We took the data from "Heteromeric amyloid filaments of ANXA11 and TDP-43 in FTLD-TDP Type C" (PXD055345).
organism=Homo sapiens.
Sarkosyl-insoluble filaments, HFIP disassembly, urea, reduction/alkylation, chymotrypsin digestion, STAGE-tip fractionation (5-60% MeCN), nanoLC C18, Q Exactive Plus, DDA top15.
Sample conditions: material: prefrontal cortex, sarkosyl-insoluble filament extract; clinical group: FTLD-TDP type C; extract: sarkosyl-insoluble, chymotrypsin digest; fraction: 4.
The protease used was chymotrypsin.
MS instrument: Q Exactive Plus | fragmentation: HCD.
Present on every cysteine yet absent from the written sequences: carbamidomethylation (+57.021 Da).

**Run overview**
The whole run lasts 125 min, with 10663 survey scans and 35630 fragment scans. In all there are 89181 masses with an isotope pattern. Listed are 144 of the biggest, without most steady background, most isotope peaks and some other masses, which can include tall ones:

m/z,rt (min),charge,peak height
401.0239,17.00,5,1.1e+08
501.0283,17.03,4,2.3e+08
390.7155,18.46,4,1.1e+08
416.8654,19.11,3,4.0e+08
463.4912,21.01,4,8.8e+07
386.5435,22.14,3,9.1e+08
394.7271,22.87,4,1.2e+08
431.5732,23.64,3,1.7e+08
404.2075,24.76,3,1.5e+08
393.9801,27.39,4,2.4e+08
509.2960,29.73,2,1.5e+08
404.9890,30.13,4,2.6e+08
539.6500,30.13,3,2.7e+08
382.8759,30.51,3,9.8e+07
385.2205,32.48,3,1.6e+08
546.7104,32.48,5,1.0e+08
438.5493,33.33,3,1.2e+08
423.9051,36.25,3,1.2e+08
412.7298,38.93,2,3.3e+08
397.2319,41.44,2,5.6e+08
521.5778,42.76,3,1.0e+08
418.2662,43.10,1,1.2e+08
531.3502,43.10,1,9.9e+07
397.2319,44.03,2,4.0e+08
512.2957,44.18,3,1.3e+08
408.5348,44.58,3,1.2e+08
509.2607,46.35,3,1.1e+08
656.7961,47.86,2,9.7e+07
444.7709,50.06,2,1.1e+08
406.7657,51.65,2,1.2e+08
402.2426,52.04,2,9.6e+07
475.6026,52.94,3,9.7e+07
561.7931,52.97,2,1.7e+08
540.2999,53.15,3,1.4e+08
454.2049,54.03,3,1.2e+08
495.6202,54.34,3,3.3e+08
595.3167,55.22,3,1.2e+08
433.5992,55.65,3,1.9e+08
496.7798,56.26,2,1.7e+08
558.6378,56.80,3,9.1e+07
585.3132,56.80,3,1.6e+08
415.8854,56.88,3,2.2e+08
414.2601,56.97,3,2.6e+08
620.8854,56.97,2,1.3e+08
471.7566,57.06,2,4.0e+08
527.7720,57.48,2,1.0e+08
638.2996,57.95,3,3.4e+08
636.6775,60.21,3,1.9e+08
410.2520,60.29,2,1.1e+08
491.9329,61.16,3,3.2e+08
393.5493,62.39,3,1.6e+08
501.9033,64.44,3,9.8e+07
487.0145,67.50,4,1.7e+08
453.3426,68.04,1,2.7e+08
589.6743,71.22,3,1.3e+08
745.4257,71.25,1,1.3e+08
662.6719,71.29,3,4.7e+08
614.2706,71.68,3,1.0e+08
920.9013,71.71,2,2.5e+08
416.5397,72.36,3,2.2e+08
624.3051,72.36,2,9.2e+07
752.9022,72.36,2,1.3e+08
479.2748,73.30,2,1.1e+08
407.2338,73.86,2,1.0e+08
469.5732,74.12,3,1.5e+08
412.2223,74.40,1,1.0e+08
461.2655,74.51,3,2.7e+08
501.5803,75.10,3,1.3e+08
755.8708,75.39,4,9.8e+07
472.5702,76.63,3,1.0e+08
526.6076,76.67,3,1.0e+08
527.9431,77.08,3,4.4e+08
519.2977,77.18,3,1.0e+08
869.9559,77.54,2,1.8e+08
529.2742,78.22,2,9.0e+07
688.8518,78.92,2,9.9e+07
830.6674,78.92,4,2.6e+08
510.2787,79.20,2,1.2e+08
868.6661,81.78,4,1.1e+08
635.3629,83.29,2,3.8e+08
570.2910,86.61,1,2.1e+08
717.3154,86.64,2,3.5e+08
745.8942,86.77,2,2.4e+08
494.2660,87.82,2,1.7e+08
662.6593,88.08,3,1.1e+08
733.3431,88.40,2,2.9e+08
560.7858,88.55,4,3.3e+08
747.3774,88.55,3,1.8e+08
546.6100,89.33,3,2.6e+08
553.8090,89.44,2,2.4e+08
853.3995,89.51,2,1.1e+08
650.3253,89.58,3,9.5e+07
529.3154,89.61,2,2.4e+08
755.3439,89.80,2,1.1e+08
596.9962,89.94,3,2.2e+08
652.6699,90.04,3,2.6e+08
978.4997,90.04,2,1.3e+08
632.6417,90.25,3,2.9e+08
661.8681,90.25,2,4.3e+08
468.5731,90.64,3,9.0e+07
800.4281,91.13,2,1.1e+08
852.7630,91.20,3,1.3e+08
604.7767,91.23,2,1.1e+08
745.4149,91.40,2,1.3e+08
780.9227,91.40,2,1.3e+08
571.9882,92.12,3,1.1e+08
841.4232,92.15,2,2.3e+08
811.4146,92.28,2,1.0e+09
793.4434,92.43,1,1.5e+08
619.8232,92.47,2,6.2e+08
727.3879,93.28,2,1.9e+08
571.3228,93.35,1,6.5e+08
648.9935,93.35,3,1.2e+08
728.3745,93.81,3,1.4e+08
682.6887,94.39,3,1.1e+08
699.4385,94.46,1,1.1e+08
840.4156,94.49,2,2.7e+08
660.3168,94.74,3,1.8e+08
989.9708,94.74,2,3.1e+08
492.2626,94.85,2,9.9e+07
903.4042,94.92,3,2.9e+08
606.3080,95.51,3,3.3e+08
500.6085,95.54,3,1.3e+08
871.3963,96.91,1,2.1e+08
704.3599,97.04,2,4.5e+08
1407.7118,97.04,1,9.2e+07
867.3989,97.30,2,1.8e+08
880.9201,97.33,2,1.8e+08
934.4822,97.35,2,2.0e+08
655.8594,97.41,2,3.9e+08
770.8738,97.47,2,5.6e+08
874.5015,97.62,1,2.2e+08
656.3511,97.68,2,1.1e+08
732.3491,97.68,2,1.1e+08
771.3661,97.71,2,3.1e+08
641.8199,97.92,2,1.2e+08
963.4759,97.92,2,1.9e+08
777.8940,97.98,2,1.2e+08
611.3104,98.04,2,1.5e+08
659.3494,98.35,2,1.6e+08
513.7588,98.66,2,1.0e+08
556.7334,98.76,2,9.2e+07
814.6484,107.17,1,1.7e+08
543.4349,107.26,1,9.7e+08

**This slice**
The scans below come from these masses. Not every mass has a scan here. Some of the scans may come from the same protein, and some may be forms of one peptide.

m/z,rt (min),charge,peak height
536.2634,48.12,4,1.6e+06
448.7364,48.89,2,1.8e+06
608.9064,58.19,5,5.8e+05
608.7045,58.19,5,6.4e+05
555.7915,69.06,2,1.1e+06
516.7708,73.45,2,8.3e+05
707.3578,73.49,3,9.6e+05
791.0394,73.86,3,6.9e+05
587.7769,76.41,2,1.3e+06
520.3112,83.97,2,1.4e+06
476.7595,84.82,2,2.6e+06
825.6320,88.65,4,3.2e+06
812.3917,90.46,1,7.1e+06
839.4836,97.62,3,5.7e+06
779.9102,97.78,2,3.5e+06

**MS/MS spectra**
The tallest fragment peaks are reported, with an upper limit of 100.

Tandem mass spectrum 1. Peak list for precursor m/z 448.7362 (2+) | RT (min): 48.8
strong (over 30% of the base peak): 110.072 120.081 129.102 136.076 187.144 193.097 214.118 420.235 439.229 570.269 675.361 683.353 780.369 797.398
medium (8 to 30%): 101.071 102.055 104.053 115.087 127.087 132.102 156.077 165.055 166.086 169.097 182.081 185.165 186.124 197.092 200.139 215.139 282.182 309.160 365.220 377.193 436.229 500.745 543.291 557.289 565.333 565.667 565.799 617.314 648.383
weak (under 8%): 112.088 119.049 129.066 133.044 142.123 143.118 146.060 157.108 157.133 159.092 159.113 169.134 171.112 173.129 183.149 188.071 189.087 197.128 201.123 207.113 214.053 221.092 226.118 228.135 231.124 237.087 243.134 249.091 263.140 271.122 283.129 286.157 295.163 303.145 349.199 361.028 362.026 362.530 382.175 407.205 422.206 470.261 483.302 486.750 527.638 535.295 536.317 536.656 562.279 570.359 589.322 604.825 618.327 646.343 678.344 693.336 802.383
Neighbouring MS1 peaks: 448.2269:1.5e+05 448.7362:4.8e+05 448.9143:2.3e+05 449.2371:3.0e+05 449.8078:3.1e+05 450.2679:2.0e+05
Fragment matches: 182.081 -> y1, 283.129 -> y2, 439.229 -> y3, 570.269 -> y4, 683.353 -> y5, 797.398 -> y6, 214.118 -> b2, 422.206 -> y3-NH3, 780.369 -> y6-NH3, 197.092 -> b2-NH3, 186.124 -> a2, 104.053 -> imm M, 112.088 -> imm R-NH3, 136.076 -> imm Y
Top hit: VNIMRTY
ID confidence: 99%
Protein: Catenin beta-1 (CTNNB1, P35222)

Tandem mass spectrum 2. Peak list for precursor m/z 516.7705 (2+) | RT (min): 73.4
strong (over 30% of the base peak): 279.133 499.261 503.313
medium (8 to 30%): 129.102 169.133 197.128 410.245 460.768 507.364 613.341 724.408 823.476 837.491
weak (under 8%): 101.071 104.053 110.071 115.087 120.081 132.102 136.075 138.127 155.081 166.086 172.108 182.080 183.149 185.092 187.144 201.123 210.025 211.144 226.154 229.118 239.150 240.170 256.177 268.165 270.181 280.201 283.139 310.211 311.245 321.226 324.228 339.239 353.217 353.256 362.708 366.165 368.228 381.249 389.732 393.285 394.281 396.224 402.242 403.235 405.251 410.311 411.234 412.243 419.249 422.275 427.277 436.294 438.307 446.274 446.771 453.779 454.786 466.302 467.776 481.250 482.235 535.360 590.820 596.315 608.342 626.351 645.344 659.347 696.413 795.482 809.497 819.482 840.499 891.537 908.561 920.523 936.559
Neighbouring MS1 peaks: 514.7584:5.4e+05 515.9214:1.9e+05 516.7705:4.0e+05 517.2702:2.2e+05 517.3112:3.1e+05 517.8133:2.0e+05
Fragment matches: 182.080 -> y1, 279.133 -> y2, 366.165 -> y3, 283.139 -> b4, 396.224 -> b5, 101.071 -> a2, 368.228 -> a5, 136.075 -> imm Y
Top hit: GAPGIISASPY
ID confidence: 90%
Protein: Polypyrimidine tract-binding protein 1 (PTBP1, P26599)

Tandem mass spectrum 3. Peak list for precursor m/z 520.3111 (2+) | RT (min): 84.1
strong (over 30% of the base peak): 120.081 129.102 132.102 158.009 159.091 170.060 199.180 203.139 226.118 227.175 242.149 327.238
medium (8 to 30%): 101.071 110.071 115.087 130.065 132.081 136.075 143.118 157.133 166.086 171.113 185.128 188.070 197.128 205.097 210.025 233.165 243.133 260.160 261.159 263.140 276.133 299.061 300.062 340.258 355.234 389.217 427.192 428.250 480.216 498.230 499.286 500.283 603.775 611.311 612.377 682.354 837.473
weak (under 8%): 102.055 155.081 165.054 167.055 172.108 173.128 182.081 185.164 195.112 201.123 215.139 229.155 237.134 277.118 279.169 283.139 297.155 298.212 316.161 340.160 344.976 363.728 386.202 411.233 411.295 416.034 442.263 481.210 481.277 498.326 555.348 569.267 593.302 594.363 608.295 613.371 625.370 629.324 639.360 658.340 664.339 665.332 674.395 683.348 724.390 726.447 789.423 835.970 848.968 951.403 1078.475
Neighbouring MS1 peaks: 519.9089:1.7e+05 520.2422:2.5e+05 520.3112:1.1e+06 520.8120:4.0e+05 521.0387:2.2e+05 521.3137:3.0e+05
Fragment matches: 132.102 -> y1, 203.139 -> y2, 428.250 -> y4, 629.324 -> y7, 227.175 -> b2, 340.258 -> b3, 411.295 -> b4, 498.326 -> b5, 555.348 -> b6, 612.377 -> b7, 837.473 -> b9, 185.128 -> y2-H2O, 611.311 -> y7-H2O, 682.354 -> y8-H2O, 594.363 -> b7-H2O, 199.180 -> a2, 283.139 -> GPQ internal, 297.155 -> PQA internal, 298.212 -> ILA internal, 340.160 -> GGPQ internal, 101.071 -> imm Q
Top hit: IILASGGPQAL
ID confidence: 99%
Protein: Catenin beta-1 (CTNNB1, P35222)

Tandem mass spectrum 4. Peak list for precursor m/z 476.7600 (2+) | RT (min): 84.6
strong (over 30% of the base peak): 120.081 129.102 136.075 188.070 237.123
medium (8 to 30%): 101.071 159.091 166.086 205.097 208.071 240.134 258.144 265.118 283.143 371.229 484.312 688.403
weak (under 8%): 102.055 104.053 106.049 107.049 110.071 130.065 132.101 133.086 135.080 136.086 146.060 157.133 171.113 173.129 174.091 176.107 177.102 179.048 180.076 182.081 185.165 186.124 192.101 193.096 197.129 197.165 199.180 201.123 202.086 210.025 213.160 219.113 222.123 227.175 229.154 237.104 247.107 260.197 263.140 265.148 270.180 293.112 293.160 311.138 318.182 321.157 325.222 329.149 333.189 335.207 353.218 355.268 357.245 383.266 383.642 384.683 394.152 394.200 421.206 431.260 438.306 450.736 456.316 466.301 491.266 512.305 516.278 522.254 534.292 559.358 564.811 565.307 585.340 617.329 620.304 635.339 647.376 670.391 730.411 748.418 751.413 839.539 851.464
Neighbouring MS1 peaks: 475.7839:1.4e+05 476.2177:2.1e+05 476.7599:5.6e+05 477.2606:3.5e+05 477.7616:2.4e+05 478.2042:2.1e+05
Fragment matches: 205.097 -> y1, 318.182 -> y2, 431.260 -> y3, 559.358 -> y4, 688.403 -> y5, 851.464 -> y6, 265.118 -> b2, 522.254 -> b4, 635.339 -> b5, 748.418 -> b6, 670.391 -> y5-H2O, 247.107 -> b2-H2O, 617.329 -> b5-H2O, 730.411 -> b6-H2O, 237.123 -> a2, 353.218 -> EKL-H2O internal, 355.268 -> KLL internal, 371.229 -> EKL internal, 421.206 -> YEK internal, 484.312 -> EKLL internal, 534.292 -> YEKL internal, 102.055 -> imm E, 136.075 -> imm Y, 159.091 -> imm W
Top hit: TYEKLLW
ID confidence: 99%
Protein: Catenin beta-1 (CTNNB1, P35222)

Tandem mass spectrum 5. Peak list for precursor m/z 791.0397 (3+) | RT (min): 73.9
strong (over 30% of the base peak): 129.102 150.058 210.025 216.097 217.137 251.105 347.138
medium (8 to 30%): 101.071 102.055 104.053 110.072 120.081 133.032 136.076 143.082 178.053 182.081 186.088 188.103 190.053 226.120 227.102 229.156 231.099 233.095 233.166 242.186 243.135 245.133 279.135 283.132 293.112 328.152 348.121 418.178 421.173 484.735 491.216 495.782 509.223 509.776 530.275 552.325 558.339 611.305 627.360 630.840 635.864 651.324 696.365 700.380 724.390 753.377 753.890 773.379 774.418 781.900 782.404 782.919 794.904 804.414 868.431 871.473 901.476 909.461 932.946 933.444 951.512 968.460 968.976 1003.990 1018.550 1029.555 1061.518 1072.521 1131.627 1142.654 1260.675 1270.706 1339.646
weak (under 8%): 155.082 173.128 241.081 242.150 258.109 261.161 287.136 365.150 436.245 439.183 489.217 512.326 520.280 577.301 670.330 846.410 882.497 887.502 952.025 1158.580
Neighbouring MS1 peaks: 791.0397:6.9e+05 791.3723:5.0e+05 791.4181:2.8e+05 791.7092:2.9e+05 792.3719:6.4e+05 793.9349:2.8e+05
Fragment matches: 150.058 -> y1, 251.105 -> y2, 365.150 -> y3, 245.133 -> b2, 558.339 -> b5, 871.473 -> b8, 436.245 -> b8 2+, 1018.550 -> b9, 509.776 -> b9 2+, 1131.627 -> b10, 1260.675 -> b11, 630.840 -> b11 2+, 696.365 -> b12 2+, 753.377 -> b13 2+, 868.431 -> b15 2+, 932.946 -> b16 2+, 968.460 -> b17 2+, 1003.990 -> b18 2+, 233.095 -> y2-H2O, 347.138 -> y3-H2O, 348.121 -> y3-NH3, 418.178 -> y4-H2O, 489.217 -> y5-H2O, 794.904 -> b14-H2O 2+, 217.137 -> a2, 287.136 -> ANT internal, 101.071 -> imm Q, 102.055 -> imm E, 104.053 -> imm M, 120.081 -> imm F, 933.444 -> b16 2+ isotope
Top hit: MLKGKNQAFIEMNTEEAANTM
ID confidence: 99%
Protein: Polypyrimidine tract-binding protein 1 (PTBP1, P26599)

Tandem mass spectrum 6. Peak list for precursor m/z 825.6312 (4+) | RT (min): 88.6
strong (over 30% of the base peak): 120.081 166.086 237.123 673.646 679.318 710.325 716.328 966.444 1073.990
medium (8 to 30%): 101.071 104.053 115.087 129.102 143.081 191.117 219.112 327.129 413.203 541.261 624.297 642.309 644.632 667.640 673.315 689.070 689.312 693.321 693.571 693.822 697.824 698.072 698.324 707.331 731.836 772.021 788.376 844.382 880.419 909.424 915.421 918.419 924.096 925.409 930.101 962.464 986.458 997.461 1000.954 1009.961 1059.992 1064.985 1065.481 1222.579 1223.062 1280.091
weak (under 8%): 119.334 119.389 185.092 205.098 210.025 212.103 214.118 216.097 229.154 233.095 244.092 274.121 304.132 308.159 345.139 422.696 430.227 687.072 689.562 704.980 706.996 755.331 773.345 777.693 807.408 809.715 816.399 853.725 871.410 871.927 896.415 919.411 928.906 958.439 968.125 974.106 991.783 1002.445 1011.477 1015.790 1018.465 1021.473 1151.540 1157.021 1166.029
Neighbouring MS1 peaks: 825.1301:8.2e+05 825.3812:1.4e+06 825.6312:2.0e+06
Fragment matches: 166.086 -> y1, 237.123 -> y2, 308.159 -> y3, 1151.540 -> y11, 731.836 -> b12 2+, 788.376 -> b13 2+, 880.419 -> b15 2+, 966.444 -> b17 2+, 644.632 -> b17 3+, 1009.961 -> b18 2+, 673.646 -> b18 3+, 1073.990 -> b19 2+, 716.328 -> b19 3+, 1166.029 -> b21 2+, 777.693 -> b21 3+, 1222.579 -> b22 2+, 1280.091 -> b23 2+, 853.725 -> b23 3+, 896.415 -> b24 3+, 930.101 -> b25 3+, 997.461 -> b27 3+, 219.112 -> y2-H2O, 698.324 -> b6-NH3, 871.410 -> b15-H2O 2+, 1000.954 -> b18-H2O 2+, 1064.985 -> b19-H2O 2+, 1065.481 -> b19-NH3 2+, 1157.021 -> b21-H2O 2+, 115.087 -> AA-CO internal, 143.081 -> AA internal, 185.092 -> PS internal, 214.118 -> AAA internal, 216.097 -> SQ internal, 233.095 -> TM internal, 244.092 -> DQ internal, 274.121 -> MAA internal, 304.132 -> TMA internal, 327.129 -> DQT-H2O internal, 345.139 -> DQT internal, 413.203 -> DLPS internal, 541.261 -> PSLDQ internal, 642.309 -> PSLDQT internal, 101.071 -> imm Q, 104.053 -> imm M, 120.081 -> imm F
Top hit: NNDKSRDYTRPDLPSGDSQPSLDQTMAAAF with an M+2 precursor
ID confidence: 90%
Protein: Polypyrimidine tract-binding protein 1 (PTBP1, P26599)

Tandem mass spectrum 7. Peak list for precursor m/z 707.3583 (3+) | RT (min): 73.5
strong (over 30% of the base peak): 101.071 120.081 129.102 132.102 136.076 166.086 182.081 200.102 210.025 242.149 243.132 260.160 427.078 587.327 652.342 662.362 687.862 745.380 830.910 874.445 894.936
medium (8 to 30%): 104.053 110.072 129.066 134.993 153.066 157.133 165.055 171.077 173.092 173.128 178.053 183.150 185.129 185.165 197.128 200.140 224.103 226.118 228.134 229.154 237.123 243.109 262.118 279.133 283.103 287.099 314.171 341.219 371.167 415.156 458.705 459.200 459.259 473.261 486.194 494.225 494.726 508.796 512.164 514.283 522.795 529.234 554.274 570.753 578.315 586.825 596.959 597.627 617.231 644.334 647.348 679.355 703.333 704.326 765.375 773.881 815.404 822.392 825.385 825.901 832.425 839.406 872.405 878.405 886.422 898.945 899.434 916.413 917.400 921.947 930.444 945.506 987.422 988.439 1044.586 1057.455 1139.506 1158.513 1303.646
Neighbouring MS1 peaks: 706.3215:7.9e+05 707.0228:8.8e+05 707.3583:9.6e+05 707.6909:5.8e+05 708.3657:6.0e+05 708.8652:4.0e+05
Fragment matches: 132.102 -> y1, 260.160 -> y2, 459.259 -> y4, 262.118 -> b2, 647.348 -> b5, 832.425 -> b7, 945.506 -> b8, 473.261 -> b8 2+, 1044.586 -> b9, 522.795 -> b9 2+, 586.825 -> b10 2+, 652.342 -> b11 2+, 687.862 -> b12 2+, 745.380 -> b13 2+, 773.881 -> b14 2+, 830.910 -> b15 2+, 894.936 -> b16 2+, 930.444 -> b17 2+, 242.149 -> y2-H2O, 243.132 -> y2-NH3, 314.171 -> y3-NH3, 1057.455 -> y10-H2O, 815.404 -> b7-NH3, 514.283 -> b9-NH3 2+, 578.315 -> b10-NH3 2+, 679.355 -> b12-NH3 2+, 765.375 -> b14-NH3 2+, 822.392 -> b15-NH3 2+, 886.422 -> b16-NH3 2+, 921.947 -> b17-NH3 2+, 287.099 -> DGN internal, 341.219 -> LVQ internal, 371.167 -> GNQA internal, 415.156 -> DGNQ internal, 101.071 -> imm Q, 104.053 -> imm M, 120.081 -> imm F, 587.327 -> b10 2+ isotope
Top hit: FNKKENALVQMADGNQAQL with an M+1 precursor
ID confidence: 99%
Protein: Polypyrimidine tract-binding protein 1 (PTBP1, P26599)

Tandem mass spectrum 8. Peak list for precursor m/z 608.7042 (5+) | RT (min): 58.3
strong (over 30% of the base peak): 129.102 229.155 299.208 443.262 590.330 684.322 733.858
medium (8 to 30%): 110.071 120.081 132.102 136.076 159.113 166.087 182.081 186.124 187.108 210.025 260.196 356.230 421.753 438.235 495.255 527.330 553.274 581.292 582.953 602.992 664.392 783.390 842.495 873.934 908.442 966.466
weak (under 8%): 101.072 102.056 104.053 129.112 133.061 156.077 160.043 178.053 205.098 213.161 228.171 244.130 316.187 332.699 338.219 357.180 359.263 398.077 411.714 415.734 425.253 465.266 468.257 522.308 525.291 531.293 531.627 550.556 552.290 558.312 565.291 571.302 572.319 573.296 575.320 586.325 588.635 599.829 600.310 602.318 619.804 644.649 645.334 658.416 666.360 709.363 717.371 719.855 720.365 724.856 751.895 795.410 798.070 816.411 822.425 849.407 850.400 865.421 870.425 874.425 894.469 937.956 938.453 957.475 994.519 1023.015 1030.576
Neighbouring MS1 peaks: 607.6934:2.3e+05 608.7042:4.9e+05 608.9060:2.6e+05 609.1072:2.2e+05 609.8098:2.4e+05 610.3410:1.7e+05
Fragment matches: 132.102 -> y1, 229.155 -> y2, 316.187 -> y3, 822.425 -> b7, 411.714 -> b7 2+, 468.257 -> b8 2+, 751.895 -> b13 2+, 816.411 -> b14 2+, 873.934 -> b15 2+, 582.953 -> b15 3+, 937.956 -> b16 2+, 966.466 -> b17 2+, 644.649 -> b17 3+, 1023.015 -> b18 2+, 870.425 -> b23 3+, 908.442 -> b24 3+, 586.325 -> b10-NH3 2+, 865.421 -> b15-NH3 2+, 957.475 -> b17-H2O 2+, 101.072 -> imm Q, 102.056 -> imm E, 110.071 -> imm H, 129.112 -> imm R, 136.076 -> imm Y, 938.453 -> b16 2+ isotope
Top hit: SKHQNVQLPREGQEDQGLTKDYGNSPL with an M+1 precursor
ID confidence: 90%
Protein: Polypyrimidine tract-binding protein 1 (PTBP1, P26599)

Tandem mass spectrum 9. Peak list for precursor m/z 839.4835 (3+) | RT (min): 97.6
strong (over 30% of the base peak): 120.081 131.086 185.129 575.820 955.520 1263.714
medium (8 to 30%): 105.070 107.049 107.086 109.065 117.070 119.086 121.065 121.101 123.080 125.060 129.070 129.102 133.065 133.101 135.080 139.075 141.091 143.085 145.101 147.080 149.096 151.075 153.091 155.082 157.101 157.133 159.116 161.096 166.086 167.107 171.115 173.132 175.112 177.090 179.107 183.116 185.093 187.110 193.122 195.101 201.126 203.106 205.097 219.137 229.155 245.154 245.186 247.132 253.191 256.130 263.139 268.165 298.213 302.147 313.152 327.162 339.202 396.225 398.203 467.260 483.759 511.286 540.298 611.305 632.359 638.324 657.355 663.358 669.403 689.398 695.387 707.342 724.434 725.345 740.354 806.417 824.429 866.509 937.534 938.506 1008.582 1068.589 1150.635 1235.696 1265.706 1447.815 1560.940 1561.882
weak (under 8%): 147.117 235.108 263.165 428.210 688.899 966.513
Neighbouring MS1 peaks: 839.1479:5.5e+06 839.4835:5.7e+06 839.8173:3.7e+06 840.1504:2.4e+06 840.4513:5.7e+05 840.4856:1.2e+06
Fragment matches: 245.186 -> y2, 1068.589 -> y12, 185.129 -> b2, 511.286 -> b6, 1150.635 -> b14, 575.820 -> b14 2+, 1263.714 -> b15, 632.359 -> b15 2+, 1447.815 -> b17, 724.434 -> b17 2+, 1235.696 -> y14-NH3, 1560.940 -> y17-H2O, 1561.882 -> y17-NH3, 157.133 -> a2, 256.130 -> PSA internal, 268.165 -> IPG internal, 298.213 -> IAI internal, 339.202 -> AIPG internal, 396.225 -> PGLAG internal, 398.203 -> PSAAA internal, 467.260 -> PGLAGA internal
Top hit: AIPSAAAAAAAAGRIAIPGLAGAGNSVLL with an M+1 precursor
ID confidence: 60%
Protein: Polypyrimidine tract-binding protein 1 (PTBP1, P26599), if the peptide is right

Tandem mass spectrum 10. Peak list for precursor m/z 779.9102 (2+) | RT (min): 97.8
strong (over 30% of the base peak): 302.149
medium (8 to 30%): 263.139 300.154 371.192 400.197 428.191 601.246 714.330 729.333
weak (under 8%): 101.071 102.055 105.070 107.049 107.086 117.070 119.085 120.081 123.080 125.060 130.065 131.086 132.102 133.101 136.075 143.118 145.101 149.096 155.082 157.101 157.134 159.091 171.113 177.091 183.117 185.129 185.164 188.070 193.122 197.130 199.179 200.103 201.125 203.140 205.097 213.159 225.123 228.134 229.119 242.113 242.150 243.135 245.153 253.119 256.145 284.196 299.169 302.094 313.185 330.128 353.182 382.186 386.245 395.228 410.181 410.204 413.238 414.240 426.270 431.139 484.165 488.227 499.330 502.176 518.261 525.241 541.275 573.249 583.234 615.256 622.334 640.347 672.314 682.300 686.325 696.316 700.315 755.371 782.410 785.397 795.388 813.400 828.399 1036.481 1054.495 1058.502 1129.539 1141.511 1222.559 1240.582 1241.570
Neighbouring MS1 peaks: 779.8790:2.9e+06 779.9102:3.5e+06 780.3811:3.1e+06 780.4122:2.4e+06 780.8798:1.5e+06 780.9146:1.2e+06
Fragment matches: 132.102 -> y1, 203.140 -> y2, 185.129 -> b2, 426.270 -> b4, 1058.502 -> b10, 1129.539 -> b11, 313.185 -> y3-H2O, 413.238 -> y4-NH3, 782.410 -> b8-H2O, 157.134 -> a2, 101.071 -> imm Q, 102.055 -> imm E
Top hit: ALIQMGSVEEAVQAL
ID confidence: 60%
Protein: Polypyrimidine tract-binding protein 1 (PTBP1, P26599), if the peptide is right

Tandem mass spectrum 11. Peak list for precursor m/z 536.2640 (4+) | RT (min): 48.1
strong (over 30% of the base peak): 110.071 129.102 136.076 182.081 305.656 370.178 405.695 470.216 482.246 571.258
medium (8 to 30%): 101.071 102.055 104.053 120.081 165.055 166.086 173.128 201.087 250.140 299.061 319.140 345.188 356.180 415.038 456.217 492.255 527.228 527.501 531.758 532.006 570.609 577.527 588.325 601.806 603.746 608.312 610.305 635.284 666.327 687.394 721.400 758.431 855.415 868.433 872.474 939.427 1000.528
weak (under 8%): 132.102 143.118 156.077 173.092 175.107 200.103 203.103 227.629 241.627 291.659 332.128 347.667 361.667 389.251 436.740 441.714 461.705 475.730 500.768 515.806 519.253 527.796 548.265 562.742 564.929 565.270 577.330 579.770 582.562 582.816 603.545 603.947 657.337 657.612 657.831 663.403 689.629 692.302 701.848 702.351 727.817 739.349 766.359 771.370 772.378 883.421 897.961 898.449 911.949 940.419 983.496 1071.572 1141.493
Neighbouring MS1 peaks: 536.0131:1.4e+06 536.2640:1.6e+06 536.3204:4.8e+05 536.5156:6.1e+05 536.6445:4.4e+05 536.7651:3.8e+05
Fragment matches: 182.081 -> y1, 319.140 -> y2, 588.325 -> y4, 687.394 -> y5, 758.431 -> y6, 872.474 -> y7, 436.740 -> y7 2+, 1000.528 -> y8, 500.768 -> y8 2+, 1071.572 -> y9, 601.806 -> y10 2+, 666.327 -> y11 2+, 701.848 -> y12 2+, 345.188 -> b3, 482.246 -> b4, 241.627 -> b4 2+, 610.305 -> b5, 305.656 -> b5 2+, 739.349 -> b6, 370.178 -> b6 2+, 405.695 -> b7 2+, 939.427 -> b8, 470.216 -> b8 2+, 1141.493 -> b10, 571.258 -> b10 2+, 635.284 -> b11 2+, 692.302 -> b12 2+, 727.817 -> b13 2+, 855.415 -> b15 2+, 570.609 -> b15 3+, 911.949 -> b16 2+, 983.496 -> y8-NH3, 492.255 -> y8-NH3 2+, 361.667 -> b6-NH3 2+, 461.705 -> b8-NH3 2+, 527.228 -> b9-NH3 2+, 562.742 -> b10-NH3 2+, 531.758 -> prec-NH3 4+, 173.092 -> EA-CO internal, 200.103 -> AQ internal, 201.087 -> EA internal, 332.128 -> AEM internal, 101.071 -> imm Q, 102.055 -> imm E, 104.053 -> imm M, 110.071 -> imm H, 136.076 -> imm Y, 532.006 -> prec-NH3 4+ isotope, 702.351 -> y12 2+ isotope
Top hit: TSRHQEAEMAQNAVRLHY with an M+1 precursor
ID confidence: 99%
Protein: Catenin beta-1 (CTNNB1, P35222)

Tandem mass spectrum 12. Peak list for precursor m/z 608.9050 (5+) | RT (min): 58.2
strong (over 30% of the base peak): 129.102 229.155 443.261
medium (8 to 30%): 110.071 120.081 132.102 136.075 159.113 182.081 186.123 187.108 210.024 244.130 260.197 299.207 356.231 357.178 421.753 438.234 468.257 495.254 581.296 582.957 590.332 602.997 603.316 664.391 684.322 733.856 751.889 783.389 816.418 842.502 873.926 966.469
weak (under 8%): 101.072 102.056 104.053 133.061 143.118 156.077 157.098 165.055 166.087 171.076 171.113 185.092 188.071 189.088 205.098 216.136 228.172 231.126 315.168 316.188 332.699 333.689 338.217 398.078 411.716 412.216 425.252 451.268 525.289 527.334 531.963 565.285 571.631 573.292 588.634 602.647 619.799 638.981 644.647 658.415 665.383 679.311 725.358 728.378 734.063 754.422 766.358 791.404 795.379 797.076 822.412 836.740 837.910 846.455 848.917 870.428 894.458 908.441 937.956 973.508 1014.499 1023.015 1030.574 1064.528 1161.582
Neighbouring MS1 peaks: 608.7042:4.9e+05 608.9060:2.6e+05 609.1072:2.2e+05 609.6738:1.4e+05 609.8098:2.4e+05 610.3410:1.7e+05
Fragment matches: 132.102 -> y1, 229.155 -> y2, 316.188 -> y3, 216.136 -> b2, 822.412 -> b7, 411.716 -> b7 2+, 468.257 -> b8 2+, 751.889 -> b13 2+, 816.418 -> b14 2+, 873.926 -> b15 2+, 582.957 -> b15 3+, 937.956 -> b16 2+, 966.469 -> b17 2+, 644.647 -> b17 3+, 1023.015 -> b18 2+, 797.076 -> b21 3+, 870.428 -> b23 3+, 908.441 -> b24 3+, 412.216 -> y4-H2O, 1014.499 -> b18-NH3 2+, 1064.528 -> b19-H2O 2+, 101.072 -> imm Q, 102.056 -> imm E, 110.071 -> imm H, 136.075 -> imm Y
Top hit: SKHQNVQLPREGQEDQGLTKDYGNSPL with an M+2 precursor
ID confidence: 98%
Protein: Polypyrimidine tract-binding protein 1 (PTBP1, P26599)

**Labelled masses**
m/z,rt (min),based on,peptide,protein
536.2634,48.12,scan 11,TSRHQEAEMAQNAVRLHY with an M+1 precursor,CTNNB1
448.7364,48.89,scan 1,VNIMRTY,CTNNB1
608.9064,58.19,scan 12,SKHQNVQLPREGQEDQGLTKDYGNSPL with an M+2 precursor,PTBP1
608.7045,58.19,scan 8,SKHQNVQLPREGQEDQGLTKDYGNSPL with an M+1 precursor,PTBP1
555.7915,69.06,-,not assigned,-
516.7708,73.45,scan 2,GAPGIISASPY,PTBP1
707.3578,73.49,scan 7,FNKKENALVQMADGNQAQL with an M+1 precursor,PTBP1
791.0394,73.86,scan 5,MLKGKNQAFIEMNTEEAANTM,PTBP1
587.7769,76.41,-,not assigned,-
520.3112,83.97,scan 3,IILASGGPQAL,CTNNB1
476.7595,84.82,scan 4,TYEKLLW,CTNNB1
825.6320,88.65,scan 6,NNDKSRDYTRPDLPSGDSQPSLDQTMAAAF with an M+2 precursor,PTBP1
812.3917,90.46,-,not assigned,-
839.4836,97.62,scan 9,AIPSAAAAAAAAGRIAIPGLAGAGNSVLL with an M+1 precursor (uncertain),"PTBP1, if the peptide is right"
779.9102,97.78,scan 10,ALIQMGSVEEAVQAL (uncertain),"PTBP1, if the peptide is right"

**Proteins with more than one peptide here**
- Scans 1, 3, 4 and 11: 4 peptides of Catenin beta-1 (CTNNB1, P35222). These scans cover residues 314-338 and 472-489 of its 781 residues.
- Scans 2, 5, 6, 7, 8 and 12: 5 peptides of Polypyrimidine tract-binding protein 1 (PTBP1, P26599). These scans cover residues 90-110, 268-308, 397-415 and 435-461 of its 557 residues. Scans 9 and 10 may belong here too.